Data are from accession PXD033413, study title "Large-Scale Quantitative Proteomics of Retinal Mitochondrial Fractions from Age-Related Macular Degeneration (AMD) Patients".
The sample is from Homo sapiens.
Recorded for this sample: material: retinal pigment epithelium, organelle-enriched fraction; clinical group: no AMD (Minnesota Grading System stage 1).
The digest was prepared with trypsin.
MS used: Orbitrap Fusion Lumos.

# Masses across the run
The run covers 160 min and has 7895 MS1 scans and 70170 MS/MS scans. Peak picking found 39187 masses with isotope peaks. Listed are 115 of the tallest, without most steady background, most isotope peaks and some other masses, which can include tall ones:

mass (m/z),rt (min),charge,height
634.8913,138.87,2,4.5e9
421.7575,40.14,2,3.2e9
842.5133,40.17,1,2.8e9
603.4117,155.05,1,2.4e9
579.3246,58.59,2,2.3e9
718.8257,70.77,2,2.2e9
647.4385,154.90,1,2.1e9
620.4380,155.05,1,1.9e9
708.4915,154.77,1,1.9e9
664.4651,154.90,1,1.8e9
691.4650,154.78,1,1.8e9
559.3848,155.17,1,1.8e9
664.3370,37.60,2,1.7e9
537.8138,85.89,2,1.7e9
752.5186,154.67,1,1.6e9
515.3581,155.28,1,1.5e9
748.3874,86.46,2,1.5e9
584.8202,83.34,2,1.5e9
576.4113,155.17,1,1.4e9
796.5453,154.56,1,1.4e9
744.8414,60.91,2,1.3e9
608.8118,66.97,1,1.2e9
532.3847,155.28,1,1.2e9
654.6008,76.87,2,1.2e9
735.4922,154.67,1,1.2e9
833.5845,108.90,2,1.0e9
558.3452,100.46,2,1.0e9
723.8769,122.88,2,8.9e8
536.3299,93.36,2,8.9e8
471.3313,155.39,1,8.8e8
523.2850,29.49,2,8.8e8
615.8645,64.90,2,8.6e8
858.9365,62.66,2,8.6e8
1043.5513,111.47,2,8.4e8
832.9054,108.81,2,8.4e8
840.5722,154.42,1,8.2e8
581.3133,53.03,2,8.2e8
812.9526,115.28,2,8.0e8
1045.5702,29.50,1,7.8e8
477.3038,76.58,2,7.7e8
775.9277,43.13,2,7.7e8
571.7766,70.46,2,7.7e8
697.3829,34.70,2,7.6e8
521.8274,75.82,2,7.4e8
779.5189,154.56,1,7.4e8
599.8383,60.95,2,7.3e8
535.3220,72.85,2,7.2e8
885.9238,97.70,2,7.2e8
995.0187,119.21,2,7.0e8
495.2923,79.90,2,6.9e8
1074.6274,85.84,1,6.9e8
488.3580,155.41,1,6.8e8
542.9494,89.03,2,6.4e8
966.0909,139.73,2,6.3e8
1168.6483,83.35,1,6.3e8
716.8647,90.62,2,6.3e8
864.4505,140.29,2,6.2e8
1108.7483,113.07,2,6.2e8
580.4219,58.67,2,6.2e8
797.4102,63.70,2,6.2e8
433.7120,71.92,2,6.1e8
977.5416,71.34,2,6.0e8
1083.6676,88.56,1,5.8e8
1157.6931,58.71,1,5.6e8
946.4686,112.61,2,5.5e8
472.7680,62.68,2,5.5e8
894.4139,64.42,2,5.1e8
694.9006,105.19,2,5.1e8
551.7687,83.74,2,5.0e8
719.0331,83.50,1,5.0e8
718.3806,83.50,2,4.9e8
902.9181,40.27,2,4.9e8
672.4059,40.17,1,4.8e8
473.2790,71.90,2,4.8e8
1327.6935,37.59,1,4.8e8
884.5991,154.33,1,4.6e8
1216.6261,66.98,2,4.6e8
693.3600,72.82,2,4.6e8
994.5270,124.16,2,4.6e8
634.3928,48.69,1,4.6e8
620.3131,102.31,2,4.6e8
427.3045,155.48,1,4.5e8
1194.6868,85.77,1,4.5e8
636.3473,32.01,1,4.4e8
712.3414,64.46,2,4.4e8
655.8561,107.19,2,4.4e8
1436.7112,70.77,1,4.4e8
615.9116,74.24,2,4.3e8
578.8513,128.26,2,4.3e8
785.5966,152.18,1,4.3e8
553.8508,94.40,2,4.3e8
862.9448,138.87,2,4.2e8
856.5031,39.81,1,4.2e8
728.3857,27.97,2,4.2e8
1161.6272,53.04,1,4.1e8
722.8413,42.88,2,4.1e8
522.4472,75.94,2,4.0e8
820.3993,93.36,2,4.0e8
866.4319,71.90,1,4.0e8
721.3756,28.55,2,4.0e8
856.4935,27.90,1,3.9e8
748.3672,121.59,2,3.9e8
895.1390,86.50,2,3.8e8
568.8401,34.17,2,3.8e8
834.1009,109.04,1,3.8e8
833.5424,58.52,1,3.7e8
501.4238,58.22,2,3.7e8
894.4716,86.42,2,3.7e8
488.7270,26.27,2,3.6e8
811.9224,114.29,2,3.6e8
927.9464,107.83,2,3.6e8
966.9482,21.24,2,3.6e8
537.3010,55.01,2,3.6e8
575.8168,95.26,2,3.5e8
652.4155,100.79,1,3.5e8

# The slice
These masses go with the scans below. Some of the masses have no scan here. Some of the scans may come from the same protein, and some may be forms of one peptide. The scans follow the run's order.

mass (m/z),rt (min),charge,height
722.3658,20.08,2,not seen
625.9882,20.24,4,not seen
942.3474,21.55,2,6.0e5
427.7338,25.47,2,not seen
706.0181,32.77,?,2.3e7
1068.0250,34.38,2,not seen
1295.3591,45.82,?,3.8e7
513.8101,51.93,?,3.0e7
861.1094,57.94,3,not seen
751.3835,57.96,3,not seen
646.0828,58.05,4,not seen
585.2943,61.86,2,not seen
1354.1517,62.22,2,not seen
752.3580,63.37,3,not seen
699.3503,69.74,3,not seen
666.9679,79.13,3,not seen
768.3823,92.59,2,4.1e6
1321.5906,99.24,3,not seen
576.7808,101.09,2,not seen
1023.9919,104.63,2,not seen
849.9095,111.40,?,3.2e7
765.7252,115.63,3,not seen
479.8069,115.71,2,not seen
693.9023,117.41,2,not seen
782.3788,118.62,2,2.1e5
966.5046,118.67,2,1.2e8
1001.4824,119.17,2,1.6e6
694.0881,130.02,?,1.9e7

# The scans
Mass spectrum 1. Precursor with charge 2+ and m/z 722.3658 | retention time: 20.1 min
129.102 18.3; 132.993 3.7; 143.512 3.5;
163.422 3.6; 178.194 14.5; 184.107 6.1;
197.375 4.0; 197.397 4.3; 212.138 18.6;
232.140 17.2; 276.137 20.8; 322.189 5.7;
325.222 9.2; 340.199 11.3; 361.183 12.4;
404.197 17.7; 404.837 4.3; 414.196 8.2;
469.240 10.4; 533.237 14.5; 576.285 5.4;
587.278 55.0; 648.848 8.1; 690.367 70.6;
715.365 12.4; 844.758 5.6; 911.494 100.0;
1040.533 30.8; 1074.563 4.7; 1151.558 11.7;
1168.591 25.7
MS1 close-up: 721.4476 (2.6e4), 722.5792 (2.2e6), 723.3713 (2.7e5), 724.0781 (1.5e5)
Matches:
- M(ox)KQEPVKPEEGR, high
Protein: Transforming protein RhoA (RHOA, P61586)
Assignments: {"212.138": "b2-CH4SO", "232.140": "y2", "276.137": "b2", "325.222": "internal PVK", "340.199": "b3-CH4SO", "361.183": "y3", "404.197": "b3", "469.240": "b8-NH3^2", "533.237": "b4", "576.285": "y10-NH3^2", "587.278": "y5", "648.848": "y11^2", "690.367": "prec-CH4SO^2", "715.365": "y6", "911.494": "y8", "1040.533": "y9", "1151.558": "y10-NH3", "1168.591": "y10"}

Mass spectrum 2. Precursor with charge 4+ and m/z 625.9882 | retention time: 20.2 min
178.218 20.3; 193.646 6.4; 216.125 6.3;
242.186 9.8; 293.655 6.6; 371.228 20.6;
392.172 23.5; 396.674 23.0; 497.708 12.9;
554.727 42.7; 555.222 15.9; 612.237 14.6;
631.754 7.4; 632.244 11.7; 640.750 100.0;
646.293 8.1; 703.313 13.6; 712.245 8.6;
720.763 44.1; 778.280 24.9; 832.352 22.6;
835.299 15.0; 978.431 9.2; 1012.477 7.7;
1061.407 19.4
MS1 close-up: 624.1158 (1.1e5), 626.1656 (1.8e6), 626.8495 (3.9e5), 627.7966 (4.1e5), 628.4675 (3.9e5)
Matches:
- KLEC(cam)N(deam)GENDC(cam)GDNSDERDC(cam)GR, high
Protein: Complement component C6 (C6, P13671)
Assignments: {"242.186": "b2", "371.228": "b3", "392.172": "y3", "396.674": "y6^2", "497.708": "y8^2", "554.727": "y9^2", "612.237": "y10^2", "632.244": "y11-NH3^2", "640.750": "y11^2", "646.293": "b5", "703.313": "b6", "712.245": "y12-NH3^2", "720.763": "y12^2", "778.280": "y13^2", "832.352": "b7", "835.299": "y14^2", "1061.407": "b9"}

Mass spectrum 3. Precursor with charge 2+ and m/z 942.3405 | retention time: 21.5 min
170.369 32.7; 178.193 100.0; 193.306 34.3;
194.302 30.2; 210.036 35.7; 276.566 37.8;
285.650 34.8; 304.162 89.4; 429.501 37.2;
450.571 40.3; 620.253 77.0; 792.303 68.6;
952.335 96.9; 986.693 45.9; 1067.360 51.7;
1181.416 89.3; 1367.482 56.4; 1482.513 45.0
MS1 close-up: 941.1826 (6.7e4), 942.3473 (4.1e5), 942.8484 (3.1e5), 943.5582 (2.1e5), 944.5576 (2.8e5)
Matches:
- LEC(cam)NGENDC(cam)GDNSDER, fairly high
Protein: Complement component C6 (C6, P13671)
Assignments: {"304.162": "y2", "620.253": "y5", "792.303": "y7", "952.335": "y8", "1067.360": "y9", "1181.416": "y10", "1367.482": "y12"}

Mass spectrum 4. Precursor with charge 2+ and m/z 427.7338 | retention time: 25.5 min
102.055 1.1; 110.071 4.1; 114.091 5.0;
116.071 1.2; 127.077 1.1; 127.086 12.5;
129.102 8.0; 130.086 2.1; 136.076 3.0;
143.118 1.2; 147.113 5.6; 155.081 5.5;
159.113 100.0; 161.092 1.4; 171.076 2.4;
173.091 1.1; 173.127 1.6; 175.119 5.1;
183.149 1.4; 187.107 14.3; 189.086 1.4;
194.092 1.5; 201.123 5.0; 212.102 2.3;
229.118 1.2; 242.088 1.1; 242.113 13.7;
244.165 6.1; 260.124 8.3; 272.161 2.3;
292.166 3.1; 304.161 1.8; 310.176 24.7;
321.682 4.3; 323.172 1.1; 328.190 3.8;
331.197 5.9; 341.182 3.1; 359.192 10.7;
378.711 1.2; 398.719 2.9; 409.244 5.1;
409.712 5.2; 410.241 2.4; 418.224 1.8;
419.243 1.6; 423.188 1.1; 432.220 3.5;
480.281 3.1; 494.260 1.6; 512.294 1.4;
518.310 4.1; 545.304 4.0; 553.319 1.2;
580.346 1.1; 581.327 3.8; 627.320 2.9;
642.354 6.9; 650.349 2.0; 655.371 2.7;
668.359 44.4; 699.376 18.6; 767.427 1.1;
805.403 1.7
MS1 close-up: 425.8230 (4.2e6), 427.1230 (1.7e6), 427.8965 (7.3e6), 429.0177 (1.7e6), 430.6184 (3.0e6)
Matches:
- SVSTAVYK, high
Protein: Bestrophin-1 (BEST1, O76090) (or a close relative)
Assignments: {"129.102": "y1-H2O", "130.086": "y1-NH3", "136.076": "immonium Y", "147.113": "y1", "155.081": "internal TA-H2O", "159.113": "a2", "161.092": "internal ST-CO", "171.076": "internal ST-H2O", "173.091": "internal TA", "187.107": "b2", "189.086": "internal ST", "242.113": "internal STA-H2O", "260.124": "internal STA", "272.161": "internal TAV", "292.166": "y2-H2O", "310.176": "y2", "359.192": "internal VSTA", "409.244": "y3", "480.281": "y4", "581.327": "y5", "650.349": "y6-H2O", "668.359": "y6", "767.427": "y7"}

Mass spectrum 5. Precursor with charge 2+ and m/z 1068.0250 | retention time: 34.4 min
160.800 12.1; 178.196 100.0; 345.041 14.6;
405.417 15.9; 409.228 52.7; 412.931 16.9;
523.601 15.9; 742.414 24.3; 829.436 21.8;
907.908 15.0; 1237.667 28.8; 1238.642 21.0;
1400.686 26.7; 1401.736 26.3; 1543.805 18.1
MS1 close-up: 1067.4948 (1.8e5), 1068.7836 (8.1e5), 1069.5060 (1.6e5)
Matches:
- MTTTSAAAYGTHLSPHVPHR, low
Protein: Integrin beta-4 (ITGB4, P16144), if the peptide is right
Assignments: {"409.228": "y3", "742.414": "y6", "829.436": "y7", "1237.667": "y11"}

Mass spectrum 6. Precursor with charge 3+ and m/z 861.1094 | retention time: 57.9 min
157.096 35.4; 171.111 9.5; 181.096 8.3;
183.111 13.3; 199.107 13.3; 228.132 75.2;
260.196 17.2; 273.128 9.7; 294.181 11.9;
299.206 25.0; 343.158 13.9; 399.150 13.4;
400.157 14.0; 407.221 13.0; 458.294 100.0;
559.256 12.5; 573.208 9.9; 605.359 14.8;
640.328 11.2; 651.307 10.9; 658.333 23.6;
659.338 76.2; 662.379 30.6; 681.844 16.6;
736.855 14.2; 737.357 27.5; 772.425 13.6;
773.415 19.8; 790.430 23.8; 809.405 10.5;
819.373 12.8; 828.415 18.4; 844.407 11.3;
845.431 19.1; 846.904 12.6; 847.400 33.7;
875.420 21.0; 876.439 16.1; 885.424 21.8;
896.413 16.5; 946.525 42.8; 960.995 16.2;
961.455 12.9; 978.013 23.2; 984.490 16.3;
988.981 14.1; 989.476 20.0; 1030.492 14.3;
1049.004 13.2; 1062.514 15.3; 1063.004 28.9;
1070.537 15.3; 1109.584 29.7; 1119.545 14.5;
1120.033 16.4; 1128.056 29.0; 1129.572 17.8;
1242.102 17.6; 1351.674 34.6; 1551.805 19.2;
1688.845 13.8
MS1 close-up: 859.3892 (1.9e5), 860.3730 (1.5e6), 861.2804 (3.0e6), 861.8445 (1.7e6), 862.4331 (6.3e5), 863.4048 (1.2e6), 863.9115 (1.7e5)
Matches:
- VGAVDADKHHSLGGQYGVQGFPTIK, high
Protein: Protein disulfide-isomerase A6 (PDIA6, Q15084)
Assignments: {"157.096": "b2", "171.111": "internal AV", "181.096": "internal PT-H2O", "199.107": "internal PT", "228.132": "b3", "260.196": "y2", "294.181": "y5-H2O^2", "343.158": "internal GAVD", "458.294": "y4", "559.256": "b11^2", "605.359": "y5", "662.379": "y6", "736.855": "b15^2", "772.425": "y7-H2O", "773.415": "y7-NH3", "790.430": "y7", "846.904": "b17^2", "875.420": "b9-H2O", "946.525": "y9", "988.981": "b20^2", "989.476": "b20^2 M+1", "1030.492": "b10", "1062.514": "b21^2", "1070.537": "y20^2", "1109.584": "y10", "1119.545": "y21-NH3^2", "1128.056": "y21^2", "1351.674": "y13", "1551.805": "y15", "1688.845": "y16"}

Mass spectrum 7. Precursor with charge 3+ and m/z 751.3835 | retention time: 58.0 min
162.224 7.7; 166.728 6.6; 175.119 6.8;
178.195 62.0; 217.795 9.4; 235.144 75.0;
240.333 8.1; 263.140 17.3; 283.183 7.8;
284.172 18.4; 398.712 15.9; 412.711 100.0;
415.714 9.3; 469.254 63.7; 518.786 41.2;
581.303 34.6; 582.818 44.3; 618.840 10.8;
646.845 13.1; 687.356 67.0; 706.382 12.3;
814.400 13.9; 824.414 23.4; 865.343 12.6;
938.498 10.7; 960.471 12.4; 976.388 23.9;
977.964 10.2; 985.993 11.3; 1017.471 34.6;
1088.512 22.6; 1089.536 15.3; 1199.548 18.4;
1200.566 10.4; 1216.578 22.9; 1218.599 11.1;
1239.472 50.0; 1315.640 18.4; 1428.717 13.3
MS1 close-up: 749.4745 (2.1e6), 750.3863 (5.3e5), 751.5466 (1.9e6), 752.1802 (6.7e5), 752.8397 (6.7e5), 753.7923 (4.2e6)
Matches:
- RFPSAQHLVQAGFMTPAEHK, fairly high
Protein: Bestrophin-1 (BEST1, O76090)
Assignments: {"284.172": "y2", "412.711": "b7^2", "469.254": "b8^2", "518.786": "b9^2", "581.303": "y5", "582.818": "b10^2", "646.845": "b12^2", "687.356": "b6", "824.414": "b7", "1017.471": "y9", "1088.512": "y10", "1199.548": "y11-NH3", "1216.578": "y11", "1315.640": "y12", "1428.717": "y13"}

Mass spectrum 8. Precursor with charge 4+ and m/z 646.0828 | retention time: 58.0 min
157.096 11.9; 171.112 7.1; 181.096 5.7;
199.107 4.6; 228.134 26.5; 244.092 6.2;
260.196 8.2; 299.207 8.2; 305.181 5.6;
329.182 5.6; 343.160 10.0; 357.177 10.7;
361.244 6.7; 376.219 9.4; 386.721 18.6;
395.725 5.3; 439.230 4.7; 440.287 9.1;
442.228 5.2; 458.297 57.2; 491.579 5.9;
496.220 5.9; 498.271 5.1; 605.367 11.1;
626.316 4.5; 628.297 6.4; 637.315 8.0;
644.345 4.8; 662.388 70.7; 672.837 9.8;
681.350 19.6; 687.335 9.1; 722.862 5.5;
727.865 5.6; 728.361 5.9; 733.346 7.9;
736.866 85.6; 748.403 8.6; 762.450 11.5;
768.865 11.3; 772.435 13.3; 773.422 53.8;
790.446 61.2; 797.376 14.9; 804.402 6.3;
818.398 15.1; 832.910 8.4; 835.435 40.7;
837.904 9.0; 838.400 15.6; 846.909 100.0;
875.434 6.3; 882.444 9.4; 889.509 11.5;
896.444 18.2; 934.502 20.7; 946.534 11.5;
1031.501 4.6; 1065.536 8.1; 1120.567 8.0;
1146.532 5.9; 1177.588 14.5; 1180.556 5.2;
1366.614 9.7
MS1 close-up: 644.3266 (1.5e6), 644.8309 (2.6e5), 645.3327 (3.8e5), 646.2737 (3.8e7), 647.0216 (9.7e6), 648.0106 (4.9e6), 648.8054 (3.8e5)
Same neutral mass as scan 6, at another charge and at about the same time. Shared peaks include scan 6's b15^2, b17^2, y2, y4, y5, y6, y7 and y9.
Matches:
- VGAVDADKHHSLGGQYGVQGFPTIK, high
Protein: Protein disulfide-isomerase A6 (PDIA6, Q15084)
Assignments: {"157.096": "b2", "181.096": "internal PT-H2O", "199.107": "internal PT", "228.134": "b3", "260.196": "y2", "343.160": "internal GAVD", "361.244": "y3", "386.721": "y7-H2O^2", "395.725": "y7^2", "440.287": "y4-H2O", "442.228": "b5", "458.297": "y4", "491.579": "b15^3", "605.367": "y5", "628.297": "b7", "662.388": "y6", "672.837": "b14^2", "727.865": "b15-H2O^2", "728.361": "b15-NH3^2", "736.866": "b15^2", "772.435": "y7-H2O", "773.422": "y7-NH3", "790.446": "y7", "818.398": "b16^2", "837.904": "b17-H2O^2", "838.400": "b17-NH3^2", "846.909": "b17^2", "875.434": "b9-H2O", "889.509": "y8", "896.444": "b18^2", "946.534": "y9", "1177.588": "y22^2"}
Further peaks fit a co-eluting peptide: LGGEVSC(cam)LVAGTK [z=2] - b2 171.112, y3 305.181, b4 357.177, y4 376.219, y7 748.403, y8 835.435, y9 934.502, y11 1120.567

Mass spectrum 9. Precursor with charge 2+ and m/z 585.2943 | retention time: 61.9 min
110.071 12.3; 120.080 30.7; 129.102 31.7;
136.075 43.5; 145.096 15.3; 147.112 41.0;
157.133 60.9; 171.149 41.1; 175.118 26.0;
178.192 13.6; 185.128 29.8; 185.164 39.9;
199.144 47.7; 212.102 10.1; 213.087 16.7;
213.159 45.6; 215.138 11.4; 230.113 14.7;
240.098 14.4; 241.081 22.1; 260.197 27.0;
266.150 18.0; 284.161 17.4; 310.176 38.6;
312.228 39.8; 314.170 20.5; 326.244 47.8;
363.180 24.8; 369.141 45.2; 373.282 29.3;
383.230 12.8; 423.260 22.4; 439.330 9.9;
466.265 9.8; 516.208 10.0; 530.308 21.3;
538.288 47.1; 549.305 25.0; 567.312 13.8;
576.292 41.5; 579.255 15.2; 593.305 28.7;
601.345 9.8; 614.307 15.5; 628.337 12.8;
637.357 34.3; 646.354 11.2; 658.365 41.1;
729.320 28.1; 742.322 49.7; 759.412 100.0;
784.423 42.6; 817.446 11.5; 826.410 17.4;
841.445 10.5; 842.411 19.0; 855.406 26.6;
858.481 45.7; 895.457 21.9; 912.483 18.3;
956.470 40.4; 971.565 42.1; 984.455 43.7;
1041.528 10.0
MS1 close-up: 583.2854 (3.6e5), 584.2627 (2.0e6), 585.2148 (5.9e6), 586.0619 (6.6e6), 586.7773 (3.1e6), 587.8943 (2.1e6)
Matches:
- QEQFVDLYK, high
Protein: Endoplasmic reticulum transmembrane helix translocase (ATP13A1, Q9HD20)
Assignments: {"120.080": "immonium F", "129.102": "y1-H2O", "136.075": "immonium Y", "147.112": "y1", "230.113": "a2", "240.098": "b2-H2O", "241.081": "b2-NH3", "310.176": "y2", "369.141": "b3-NH3", "423.260": "y3", "516.208": "b4-NH3", "538.288": "y4", "576.292": "prec-H2O^2", "637.357": "y5", "729.320": "b6-H2O", "784.423": "y6", "842.411": "b7-H2O", "895.457": "y7-NH3", "912.483": "y7", "1041.528": "y8"}
Further peaks fit a co-eluting peptide: VVLVTGAGAGLGR [z=2] - y1 175.118, b2 199.144, b3 312.228, y6 530.308, y7 601.345, y8 658.365, y9 759.412, y10 858.481, y11 971.565

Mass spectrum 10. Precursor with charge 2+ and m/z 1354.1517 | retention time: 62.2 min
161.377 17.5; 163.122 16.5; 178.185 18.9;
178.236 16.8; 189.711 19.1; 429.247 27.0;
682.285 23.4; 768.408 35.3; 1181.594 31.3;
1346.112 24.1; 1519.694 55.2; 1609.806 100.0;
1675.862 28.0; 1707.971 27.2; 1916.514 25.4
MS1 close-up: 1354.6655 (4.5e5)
Matches:
- SFTSQMLSSQPPPHGDLGAPQNPNAK picked at isotope +1, low
Protein: Integrin beta-4 (ITGB4, P16144), if the peptide is right
Assignments: {"429.247": "y4", "682.285": "b6", "768.408": "y7", "1181.594": "y12", "1609.806": "y16"}

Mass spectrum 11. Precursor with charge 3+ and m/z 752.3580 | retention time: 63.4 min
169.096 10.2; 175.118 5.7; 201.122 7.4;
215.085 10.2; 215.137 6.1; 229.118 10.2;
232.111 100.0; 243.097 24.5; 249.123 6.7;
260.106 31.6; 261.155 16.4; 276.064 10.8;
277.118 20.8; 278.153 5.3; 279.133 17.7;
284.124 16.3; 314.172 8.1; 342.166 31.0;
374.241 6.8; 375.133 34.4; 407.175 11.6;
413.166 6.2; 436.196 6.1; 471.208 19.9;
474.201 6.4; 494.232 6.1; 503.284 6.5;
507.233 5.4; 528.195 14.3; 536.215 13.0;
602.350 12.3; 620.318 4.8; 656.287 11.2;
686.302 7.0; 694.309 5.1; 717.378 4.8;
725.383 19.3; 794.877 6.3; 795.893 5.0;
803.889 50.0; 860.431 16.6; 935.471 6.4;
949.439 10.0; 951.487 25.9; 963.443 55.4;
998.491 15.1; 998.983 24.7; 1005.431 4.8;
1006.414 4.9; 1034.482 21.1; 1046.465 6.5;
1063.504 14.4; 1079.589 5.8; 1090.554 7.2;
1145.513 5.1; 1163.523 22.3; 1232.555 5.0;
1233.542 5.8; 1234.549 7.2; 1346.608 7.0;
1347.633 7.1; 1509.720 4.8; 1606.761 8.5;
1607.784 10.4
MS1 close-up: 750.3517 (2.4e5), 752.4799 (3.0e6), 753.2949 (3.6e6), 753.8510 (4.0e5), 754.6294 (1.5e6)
Matches:
- C(cam)VFELPAEN(deam)DKPHDVEINK, fairly high
Protein: Vesicle-associated membrane protein-associated protein B/C (VAPB, O95292)
Assignments: {"232.111": "a2", "260.106": "b2", "261.155": "y2", "374.241": "y3", "407.175": "b3", "413.166": "internal PAEN(deam)", "503.284": "y4", "528.195": "internal PAEN(deam)D", "536.215": "b4", "602.350": "y5", "656.287": "internal PAEN(deam)DK", "717.378": "y6", "794.877": "y14-H2O^2", "803.889": "y14^2", "860.431": "y15^2", "951.487": "y8", "998.491": "y17^2", "1046.465": "b18-NH3^2", "1079.589": "y9", "1509.720": "y13", "1606.761": "y14"}

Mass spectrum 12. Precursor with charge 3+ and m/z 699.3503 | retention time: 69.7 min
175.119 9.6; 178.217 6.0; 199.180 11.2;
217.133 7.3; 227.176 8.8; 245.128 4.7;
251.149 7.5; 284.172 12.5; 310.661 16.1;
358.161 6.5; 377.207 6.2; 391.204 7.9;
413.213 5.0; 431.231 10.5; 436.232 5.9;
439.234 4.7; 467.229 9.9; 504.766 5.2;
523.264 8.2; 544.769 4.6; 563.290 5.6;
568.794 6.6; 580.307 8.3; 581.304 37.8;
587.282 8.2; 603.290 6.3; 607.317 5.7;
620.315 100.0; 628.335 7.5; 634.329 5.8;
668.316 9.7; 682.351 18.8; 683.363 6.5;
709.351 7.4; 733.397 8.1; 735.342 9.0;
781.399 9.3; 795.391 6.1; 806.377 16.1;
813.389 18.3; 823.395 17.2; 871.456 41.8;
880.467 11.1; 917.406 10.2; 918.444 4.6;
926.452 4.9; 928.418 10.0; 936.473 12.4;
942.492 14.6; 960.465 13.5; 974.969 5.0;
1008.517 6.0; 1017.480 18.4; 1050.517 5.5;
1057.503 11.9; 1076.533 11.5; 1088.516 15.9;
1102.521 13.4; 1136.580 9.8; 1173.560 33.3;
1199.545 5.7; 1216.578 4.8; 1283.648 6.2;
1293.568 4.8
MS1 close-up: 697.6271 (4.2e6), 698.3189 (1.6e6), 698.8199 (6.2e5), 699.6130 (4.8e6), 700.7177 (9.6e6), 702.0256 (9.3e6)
Against scan 7, this peptide measures about 156.10 Da lighter. Shared peaks include scan 7's y2, y5, y9, y10 and y11. Shifted by that mass, divided by the ion's charge: that scan's b7 to 668.316 (b6 here), b8^2 to 391.204 (b7^2 here), b10^2 to 504.766 (b9^2 here), b12^2 to 568.794 (b11^2 here).
Matches:
- FPSAQHLVQAGFMTPAEHK, high
Protein: Bestrophin-1 (BEST1, O76090)
Assignments: {"217.133": "a2", "245.128": "b2", "284.172": "y2", "391.204": "b7^2", "413.213": "y3", "467.229": "y4-NH3", "504.766": "b9^2", "544.769": "y10^2", "563.290": "y5-H2O", "568.794": "b11^2", "581.304": "y5", "634.329": "internal PSAQHL", "668.316": "b6", "682.351": "y6", "781.399": "b7", "795.391": "y7-H2O", "813.389": "y7", "880.467": "b8", "926.452": "y17^2", "960.465": "y8", "1008.517": "b9", "1017.480": "y9", "1088.516": "y10", "1136.580": "b11", "1199.545": "y11-NH3", "1216.578": "y11", "1283.648": "b12"}

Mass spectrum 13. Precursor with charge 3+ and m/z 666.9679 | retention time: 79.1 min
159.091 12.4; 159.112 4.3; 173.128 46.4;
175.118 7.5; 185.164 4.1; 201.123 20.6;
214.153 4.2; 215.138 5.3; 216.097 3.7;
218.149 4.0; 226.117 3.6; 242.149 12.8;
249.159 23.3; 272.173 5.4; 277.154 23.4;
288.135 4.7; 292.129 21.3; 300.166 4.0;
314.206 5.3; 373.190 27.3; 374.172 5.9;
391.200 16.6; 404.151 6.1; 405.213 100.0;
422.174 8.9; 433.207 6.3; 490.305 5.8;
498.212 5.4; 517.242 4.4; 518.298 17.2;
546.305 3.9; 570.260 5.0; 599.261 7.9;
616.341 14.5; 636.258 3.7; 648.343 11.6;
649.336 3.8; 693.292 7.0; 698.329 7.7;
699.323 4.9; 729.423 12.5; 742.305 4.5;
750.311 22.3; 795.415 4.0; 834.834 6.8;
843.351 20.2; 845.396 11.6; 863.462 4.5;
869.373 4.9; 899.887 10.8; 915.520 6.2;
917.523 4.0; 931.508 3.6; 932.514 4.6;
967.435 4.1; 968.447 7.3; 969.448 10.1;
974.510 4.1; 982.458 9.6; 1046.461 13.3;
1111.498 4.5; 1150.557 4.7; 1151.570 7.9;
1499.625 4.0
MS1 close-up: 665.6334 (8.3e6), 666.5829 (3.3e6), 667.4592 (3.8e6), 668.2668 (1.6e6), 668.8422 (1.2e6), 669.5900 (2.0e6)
Matches: no confident match

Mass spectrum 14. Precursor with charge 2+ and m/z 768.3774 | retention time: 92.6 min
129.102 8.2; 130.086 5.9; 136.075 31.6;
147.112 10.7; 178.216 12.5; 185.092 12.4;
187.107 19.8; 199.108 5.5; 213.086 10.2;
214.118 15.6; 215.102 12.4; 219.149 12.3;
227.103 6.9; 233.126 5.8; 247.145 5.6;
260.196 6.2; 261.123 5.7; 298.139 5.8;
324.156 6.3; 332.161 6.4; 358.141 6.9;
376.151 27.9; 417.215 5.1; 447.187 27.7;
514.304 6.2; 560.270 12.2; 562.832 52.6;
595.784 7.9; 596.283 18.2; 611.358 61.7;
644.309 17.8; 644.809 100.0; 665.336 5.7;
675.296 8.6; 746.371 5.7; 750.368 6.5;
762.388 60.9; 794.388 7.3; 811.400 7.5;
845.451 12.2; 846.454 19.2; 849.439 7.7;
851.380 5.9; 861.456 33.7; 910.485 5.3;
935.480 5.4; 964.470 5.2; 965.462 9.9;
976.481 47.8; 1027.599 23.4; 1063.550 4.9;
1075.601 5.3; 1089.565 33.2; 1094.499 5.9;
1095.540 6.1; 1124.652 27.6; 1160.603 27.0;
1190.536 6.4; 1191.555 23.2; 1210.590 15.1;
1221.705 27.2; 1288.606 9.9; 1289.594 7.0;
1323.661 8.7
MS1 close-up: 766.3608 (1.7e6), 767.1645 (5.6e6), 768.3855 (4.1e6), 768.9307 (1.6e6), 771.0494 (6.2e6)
Matches:
- DPYALDVPNTAFGR, high
Protein: Melanoma inhibitory activity protein 2 (MIA2, Q96PC5)
Assignments: {"136.075": "immonium Y", "185.092": "a2", "213.086": "b2", "332.161": "internal PYA", "358.141": "b3-H2O", "376.151": "b3", "447.187": "b4", "560.270": "b5", "665.336": "y6", "675.296": "b6", "762.388": "y7", "861.456": "y8", "976.481": "y9", "1089.565": "y10", "1160.603": "y11", "1323.661": "y12"}

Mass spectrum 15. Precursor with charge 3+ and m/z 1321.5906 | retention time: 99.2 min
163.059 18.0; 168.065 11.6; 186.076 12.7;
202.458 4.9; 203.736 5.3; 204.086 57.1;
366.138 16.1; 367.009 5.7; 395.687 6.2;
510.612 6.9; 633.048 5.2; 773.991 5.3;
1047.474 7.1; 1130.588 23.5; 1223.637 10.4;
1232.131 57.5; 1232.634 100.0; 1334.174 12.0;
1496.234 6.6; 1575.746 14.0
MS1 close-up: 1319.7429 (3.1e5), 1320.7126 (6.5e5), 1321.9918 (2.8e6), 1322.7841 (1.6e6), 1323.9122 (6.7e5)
Matches: no confident match

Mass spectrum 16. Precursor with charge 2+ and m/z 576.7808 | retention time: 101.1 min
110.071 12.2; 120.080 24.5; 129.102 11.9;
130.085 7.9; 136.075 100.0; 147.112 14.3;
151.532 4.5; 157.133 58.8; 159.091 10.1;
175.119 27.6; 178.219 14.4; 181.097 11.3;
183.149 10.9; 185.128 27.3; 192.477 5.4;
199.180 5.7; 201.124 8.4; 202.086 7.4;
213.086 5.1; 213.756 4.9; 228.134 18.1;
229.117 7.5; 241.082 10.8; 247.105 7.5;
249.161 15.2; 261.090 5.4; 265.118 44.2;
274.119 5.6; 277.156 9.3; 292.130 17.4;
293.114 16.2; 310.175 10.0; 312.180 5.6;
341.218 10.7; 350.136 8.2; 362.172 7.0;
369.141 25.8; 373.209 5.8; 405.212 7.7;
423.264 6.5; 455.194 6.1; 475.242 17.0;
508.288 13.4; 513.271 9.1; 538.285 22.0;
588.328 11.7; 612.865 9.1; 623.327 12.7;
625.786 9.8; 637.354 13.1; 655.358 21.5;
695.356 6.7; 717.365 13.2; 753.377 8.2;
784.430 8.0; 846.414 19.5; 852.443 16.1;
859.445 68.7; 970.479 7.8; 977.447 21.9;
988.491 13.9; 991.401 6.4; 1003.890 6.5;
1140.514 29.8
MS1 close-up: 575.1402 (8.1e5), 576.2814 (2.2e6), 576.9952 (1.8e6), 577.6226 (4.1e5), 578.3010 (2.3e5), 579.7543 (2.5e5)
Relative to scan 9, this peptide measures about 17.03 Da lighter. Shared peaks include scan 9's y1, y2, y3, y4, y5 and y6.
Matches:
- (pyro)-QEQFVDLYK, high
Protein: Endoplasmic reticulum transmembrane helix translocase (ATP13A1, Q9HD20)
Assignments: {"120.080": "immonium F", "129.102": "y1-H2O", "130.085": "y1-NH3", "136.075": "immonium Y", "147.112": "y1", "213.086": "a2", "241.082": "b2", "310.175": "y2", "362.172": "internal FVD", "369.141": "b3", "423.264": "y3", "538.285": "y4", "637.354": "y5", "784.430": "y6"}
Further peaks fit a co-eluting peptide: AIIYQYMEEIYHR [z=3] - y1 175.119, b2 185.128, y2 312.180, y3 475.242, y4 588.328, y5 717.365, y6 846.414, y7 977.447, y8 1140.514

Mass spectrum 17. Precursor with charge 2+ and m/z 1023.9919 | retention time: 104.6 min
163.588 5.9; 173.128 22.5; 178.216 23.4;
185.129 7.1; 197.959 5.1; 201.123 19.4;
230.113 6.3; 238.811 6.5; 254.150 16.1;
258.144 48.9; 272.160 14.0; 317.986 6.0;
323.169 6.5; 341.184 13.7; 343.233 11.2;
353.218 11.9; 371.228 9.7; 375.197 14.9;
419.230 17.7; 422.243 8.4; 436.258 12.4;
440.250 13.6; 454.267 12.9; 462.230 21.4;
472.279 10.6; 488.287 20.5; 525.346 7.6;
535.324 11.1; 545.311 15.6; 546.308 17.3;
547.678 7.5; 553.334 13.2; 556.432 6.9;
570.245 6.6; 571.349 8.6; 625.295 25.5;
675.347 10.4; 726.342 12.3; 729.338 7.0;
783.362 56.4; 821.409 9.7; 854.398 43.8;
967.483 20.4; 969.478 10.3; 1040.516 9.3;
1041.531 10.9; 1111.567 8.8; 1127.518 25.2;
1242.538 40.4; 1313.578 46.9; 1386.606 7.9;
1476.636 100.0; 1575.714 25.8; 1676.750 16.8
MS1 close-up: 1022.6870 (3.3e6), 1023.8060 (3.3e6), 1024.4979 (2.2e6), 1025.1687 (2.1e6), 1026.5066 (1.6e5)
Matches:
- SLGLTVYADC(cam)LAGTYSGGNK, high
Protein: Retinal-specific phospholipid-transporting ATPase ABCA4 (ABCA4, P78363)
Assignments: {"173.128": "a2", "185.129": "internal LA", "201.123": "b2", "230.113": "internal AGT", "254.150": "internal GLT-H2O", "258.144": "b3", "272.160": "internal GLT", "343.233": "a4", "353.218": "b4-H2O", "371.228": "b4", "375.197": "y4", "454.267": "b5-H2O", "462.230": "y5", "472.279": "b5", "553.334": "b6-H2O", "571.349": "b6", "625.295": "y6", "726.342": "y7", "783.362": "y8", "854.398": "y9", "967.483": "y10", "1127.518": "y11", "1242.538": "y12", "1313.578": "y13", "1476.636": "y14", "1575.714": "y15", "1676.750": "y16"}

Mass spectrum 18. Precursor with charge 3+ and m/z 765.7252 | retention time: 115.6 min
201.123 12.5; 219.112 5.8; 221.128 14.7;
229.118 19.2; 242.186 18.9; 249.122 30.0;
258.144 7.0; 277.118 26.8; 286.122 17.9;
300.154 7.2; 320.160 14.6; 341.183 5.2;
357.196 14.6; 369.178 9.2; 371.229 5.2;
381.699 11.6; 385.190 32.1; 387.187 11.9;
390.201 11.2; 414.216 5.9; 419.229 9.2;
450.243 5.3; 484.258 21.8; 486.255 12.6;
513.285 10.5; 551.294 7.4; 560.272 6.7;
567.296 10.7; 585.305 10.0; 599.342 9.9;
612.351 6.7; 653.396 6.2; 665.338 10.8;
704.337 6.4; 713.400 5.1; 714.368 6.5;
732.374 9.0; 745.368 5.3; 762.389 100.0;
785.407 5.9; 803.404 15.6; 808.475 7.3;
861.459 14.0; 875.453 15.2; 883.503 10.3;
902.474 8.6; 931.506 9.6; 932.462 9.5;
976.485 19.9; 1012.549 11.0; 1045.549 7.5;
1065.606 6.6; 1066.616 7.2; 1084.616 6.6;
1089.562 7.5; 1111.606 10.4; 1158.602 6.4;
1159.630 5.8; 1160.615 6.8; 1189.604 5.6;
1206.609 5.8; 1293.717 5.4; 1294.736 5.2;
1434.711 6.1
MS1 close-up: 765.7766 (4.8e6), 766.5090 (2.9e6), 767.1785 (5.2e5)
Compared with scan 14, this peptide measures about 759.41 Da heavier. Shared peaks include that scan's y6, y7, y8, y9, y10 and y11. Shifted by that mass: that scan's b4 to 1206.609 (b10 here), b6 to 1434.711 (b12 here).
Matches:
- FELLEKDPYALDVPNTAFGR, high
Protein: Melanoma inhibitory activity protein 2 (MIA2, Q96PC5)
Assignments: {"249.122": "a2", "277.118": "b2", "300.154": "internal ALD", "320.160": "internal TAF", "341.183": "internal KDP", "371.229": "internal LEK", "381.699": "y7^2", "390.201": "b3", "450.243": "y4", "486.255": "internal LEKD", "551.294": "y5", "560.272": "internal PYALD", "665.338": "y6", "745.368": "y7-NH3", "762.389": "y7", "861.459": "y8", "875.453": "b7", "976.485": "y9", "1089.562": "y10", "1160.615": "y11", "1206.609": "b10", "1434.711": "b12"}

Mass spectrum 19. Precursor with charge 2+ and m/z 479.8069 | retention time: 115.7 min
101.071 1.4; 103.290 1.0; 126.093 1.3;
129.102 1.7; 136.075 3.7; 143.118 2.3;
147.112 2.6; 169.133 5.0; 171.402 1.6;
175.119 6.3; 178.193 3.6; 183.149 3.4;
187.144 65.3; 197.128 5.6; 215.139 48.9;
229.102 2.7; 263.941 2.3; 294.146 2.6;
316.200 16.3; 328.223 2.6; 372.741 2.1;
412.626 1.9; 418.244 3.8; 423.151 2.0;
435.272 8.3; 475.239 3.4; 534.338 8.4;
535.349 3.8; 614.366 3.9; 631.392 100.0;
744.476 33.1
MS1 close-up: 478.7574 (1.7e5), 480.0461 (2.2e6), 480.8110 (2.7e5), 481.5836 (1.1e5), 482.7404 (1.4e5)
Matches:
- TLLPVFLR, high
Protein: NLR family member X1 (NLRX1, Q86UT6)
Assignments: {"175.119": "y1", "187.144": "a2", "197.128": "b2-H2O", "215.139": "b2", "316.200": "y5^2", "328.223": "b3", "372.741": "y6^2", "418.244": "y3-NH3", "435.272": "y3", "534.338": "y4", "614.366": "y5-NH3", "631.392": "y5", "744.476": "y6"}

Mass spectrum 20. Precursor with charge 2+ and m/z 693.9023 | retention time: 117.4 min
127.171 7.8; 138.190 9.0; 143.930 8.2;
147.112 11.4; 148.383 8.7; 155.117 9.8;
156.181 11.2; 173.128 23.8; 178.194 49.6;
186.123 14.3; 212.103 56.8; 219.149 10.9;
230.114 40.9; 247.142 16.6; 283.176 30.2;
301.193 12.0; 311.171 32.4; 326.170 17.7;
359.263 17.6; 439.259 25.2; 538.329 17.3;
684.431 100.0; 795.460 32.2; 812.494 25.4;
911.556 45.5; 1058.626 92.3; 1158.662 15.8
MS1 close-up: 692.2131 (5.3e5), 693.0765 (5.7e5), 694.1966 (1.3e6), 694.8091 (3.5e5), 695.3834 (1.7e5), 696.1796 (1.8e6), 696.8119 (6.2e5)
Matches:
- GATVFVQPLDLVK, high
Protein: Mitochondrial 2-oxoglutarate/malate carrier protein (SLC25A11, Q02978)
Assignments: {"147.112": "y1", "212.103": "b3-H2O", "219.149": "internal VF-CO", "230.114": "b3", "247.142": "internal VF", "311.171": "b4-H2O", "326.170": "internal PLD", "359.263": "y3", "684.431": "y6", "795.460": "y7-NH3", "812.494": "y7", "911.556": "y8", "1058.626": "y9"}

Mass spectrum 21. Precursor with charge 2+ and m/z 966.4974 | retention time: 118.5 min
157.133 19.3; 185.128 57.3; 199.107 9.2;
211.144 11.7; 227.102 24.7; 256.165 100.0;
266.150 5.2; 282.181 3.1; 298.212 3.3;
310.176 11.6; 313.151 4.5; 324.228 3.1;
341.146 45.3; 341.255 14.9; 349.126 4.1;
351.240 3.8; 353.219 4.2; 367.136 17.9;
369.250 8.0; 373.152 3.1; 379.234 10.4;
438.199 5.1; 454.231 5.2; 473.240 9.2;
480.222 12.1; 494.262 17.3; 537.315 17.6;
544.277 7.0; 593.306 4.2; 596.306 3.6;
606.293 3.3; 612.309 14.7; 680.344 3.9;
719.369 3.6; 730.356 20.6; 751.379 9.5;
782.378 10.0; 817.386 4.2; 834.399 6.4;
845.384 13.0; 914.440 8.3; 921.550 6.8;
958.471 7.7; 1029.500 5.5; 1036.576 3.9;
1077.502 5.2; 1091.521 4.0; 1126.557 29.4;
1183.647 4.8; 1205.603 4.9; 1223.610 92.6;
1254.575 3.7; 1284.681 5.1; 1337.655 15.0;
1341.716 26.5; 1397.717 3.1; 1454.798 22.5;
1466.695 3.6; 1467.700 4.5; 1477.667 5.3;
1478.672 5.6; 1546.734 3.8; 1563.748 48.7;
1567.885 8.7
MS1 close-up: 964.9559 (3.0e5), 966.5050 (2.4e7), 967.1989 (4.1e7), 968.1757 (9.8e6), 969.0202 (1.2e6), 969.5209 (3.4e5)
Matches:
- LAALPENPPAIDWAYYK, high
Protein: ATP synthase peripheral stalk subunit d, mitochondrial (ATP5PD, O75947)
Assignments: {"157.133": "a2", "185.128": "b2", "199.107": "internal PE-CO", "211.144": "internal LP", "227.102": "internal PE", "256.165": "b3", "266.150": "internal PPA", "282.181": "internal ALP", "310.176": "y2", "341.146": "internal PEN", "341.255": "a4", "351.240": "b4-H2O", "353.219": "internal AALP", "369.250": "b4", "373.152": "internal DWA", "379.234": "internal PPAI", "438.199": "internal PENP", "454.231": "internal LPEN", "473.240": "y3", "494.262": "internal PPAID", "544.277": "y4", "606.293": "internal PENPPA", "612.309": "y10^2", "680.344": "internal PPAIDW", "730.356": "y5", "782.378": "y13^2", "845.384": "y6", "958.471": "y7", "1029.500": "y8", "1126.557": "y9", "1205.603": "y10-H2O", "1223.610": "y10", "1337.655": "y11", "1466.695": "y12", "1467.700": "y12 M+1", "1546.734": "y13-NH3", "1563.748": "y13"}

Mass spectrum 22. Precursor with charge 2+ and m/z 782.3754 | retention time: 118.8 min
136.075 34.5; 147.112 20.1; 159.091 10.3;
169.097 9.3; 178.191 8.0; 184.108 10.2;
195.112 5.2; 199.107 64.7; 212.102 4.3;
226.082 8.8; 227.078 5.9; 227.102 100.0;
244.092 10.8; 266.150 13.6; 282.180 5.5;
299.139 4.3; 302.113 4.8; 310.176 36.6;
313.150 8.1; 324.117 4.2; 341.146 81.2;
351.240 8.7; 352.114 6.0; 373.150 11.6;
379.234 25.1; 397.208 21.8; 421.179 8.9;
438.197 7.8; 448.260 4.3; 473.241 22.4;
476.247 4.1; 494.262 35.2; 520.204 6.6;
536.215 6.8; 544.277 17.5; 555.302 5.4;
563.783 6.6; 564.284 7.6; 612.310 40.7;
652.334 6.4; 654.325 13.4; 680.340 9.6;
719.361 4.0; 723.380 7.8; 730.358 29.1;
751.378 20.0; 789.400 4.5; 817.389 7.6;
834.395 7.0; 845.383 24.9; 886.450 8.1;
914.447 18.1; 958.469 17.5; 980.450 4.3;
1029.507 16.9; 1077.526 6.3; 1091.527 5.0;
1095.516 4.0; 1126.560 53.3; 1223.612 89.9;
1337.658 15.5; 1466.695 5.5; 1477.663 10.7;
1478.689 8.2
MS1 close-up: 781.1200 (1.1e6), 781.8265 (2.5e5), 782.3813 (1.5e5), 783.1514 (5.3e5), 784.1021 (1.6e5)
Relative to scan 21, the neutral mass is about 368.24 Da lighter. Recurring here: that scan's y6, y7, y8, y9, y10, y10^2, y11 and y12.
Matches:
- PENPPAIDWAYYK, high
Protein: ATP synthase peripheral stalk subunit d, mitochondrial (ATP5PD, O75947)
Assignments: {"136.075": "immonium Y", "147.112": "y1", "159.091": "immonium W", "169.097": "internal PA", "184.108": "internal NP-CO", "195.112": "internal PP", "199.107": "a2", "212.102": "internal NP", "226.082": "internal EN-H2O", "227.102": "b2", "244.092": "internal EN", "266.150": "internal PPA", "282.180": "internal PAI", "302.113": "internal DW", "310.176": "y2", "313.150": "a3", "324.117": "b3-NH3", "341.146": "b3", "373.150": "internal DWA", "379.234": "internal PPAI", "397.208": "internal PAID", "438.197": "b4", "473.241": "y3", "494.262": "internal PPAID", "536.215": "internal DWAY", "544.277": "y4", "563.783": "y9^2", "564.284": "y9^2 M+1", "612.310": "y10^2", "654.325": "internal PAIDWA", "680.340": "internal PPAIDW", "730.358": "y5", "834.395": "b8", "845.383": "y6", "958.469": "y7", "1029.507": "y8", "1091.527": "b10", "1126.560": "y9", "1223.612": "y10", "1337.658": "y11", "1466.695": "y12"}

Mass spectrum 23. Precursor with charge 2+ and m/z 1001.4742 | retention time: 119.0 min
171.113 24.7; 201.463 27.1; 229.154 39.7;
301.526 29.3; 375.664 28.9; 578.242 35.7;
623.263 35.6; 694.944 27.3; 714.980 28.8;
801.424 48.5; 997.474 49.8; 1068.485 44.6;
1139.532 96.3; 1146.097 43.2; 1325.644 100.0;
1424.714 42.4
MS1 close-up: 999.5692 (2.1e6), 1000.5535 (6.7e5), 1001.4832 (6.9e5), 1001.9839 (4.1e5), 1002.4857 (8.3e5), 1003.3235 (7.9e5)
Matches:
- VAEDYVSVAAFQVMTEDK, fairly high
Protein: Ras-related protein Rab-24 (RAB24, Q969Q5)
Assignments: {"171.113": "b2", "578.242": "b5", "623.263": "y5", "997.474": "y8", "1068.485": "y9", "1139.532": "y10", "1325.644": "y12", "1424.714": "y13"}

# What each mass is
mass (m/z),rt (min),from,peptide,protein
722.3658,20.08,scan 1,M(ox)KQEPVKPEEGR,RHOA
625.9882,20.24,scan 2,KLEC(cam)N(deam)GENDC(cam)GDNSDERDC(cam)GR,C6
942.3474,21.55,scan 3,LEC(cam)NGENDC(cam)GDNSDER,C6
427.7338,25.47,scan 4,SVSTAVYK,BEST1 (or a close relative)
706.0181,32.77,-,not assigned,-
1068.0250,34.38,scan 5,MTTTSAAAYGTHLSPHVPHR (uncertain),"ITGB4, if the peptide is right"
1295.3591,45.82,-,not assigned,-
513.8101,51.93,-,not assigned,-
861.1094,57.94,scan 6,VGAVDADKHHSLGGQYGVQGFPTIK,PDIA6
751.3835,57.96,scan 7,RFPSAQHLVQAGFMTPAEHK,BEST1
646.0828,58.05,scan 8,VGAVDADKHHSLGGQYGVQGFPTIK,PDIA6
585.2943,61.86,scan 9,QEQFVDLYK,ATP13A1
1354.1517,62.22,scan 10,SFTSQMLSSQPPPHGDLGAPQNPNAK picked at isotope +1 (uncertain),"ITGB4, if the peptide is right"
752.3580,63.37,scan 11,C(cam)VFELPAEN(deam)DKPHDVEINK,VAPB
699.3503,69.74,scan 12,FPSAQHLVQAGFMTPAEHK,BEST1
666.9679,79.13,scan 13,not assigned,-
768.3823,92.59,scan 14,DPYALDVPNTAFGR,MIA2
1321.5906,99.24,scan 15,not assigned,-
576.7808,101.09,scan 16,(pyro)-QEQFVDLYK,ATP13A1
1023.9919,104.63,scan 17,SLGLTVYADC(cam)LAGTYSGGNK,ABCA4
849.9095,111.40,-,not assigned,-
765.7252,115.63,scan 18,FELLEKDPYALDVPNTAFGR,MIA2
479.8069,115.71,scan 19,TLLPVFLR,NLRX1
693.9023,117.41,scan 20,GATVFVQPLDLVK,SLC25A11
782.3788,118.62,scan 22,PENPPAIDWAYYK,ATP5PD
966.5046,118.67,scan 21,LAALPENPPAIDWAYYK,ATP5PD
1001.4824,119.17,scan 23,VAEDYVSVAAFQVMTEDK,RAB24
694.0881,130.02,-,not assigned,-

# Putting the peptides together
- Scans 2 and 3: 2 peptides of Complement component C6 (C6, P13671). These scans cover residues 155-175 of its 934 residues.
- Scans 4, 7 and 12: 3 peptides of Bestrophin-1 (BEST1, O76090). These scans cover residues 142-169 of its 585 residues. 1 of the peptides could also come from a close relative.
- Scans 14 and 18: 2 peptides of Melanoma inhibitory activity protein 2 (MIA2, Q96PC5). These scans cover residues 1103-1122 of its 1412 residues.
- Scans 21 and 22: 2 peptides of ATP synthase peripheral stalk subunit d, mitochondrial (ATP5PD, O75947). These scans cover residues 42-58 of its 161 residues.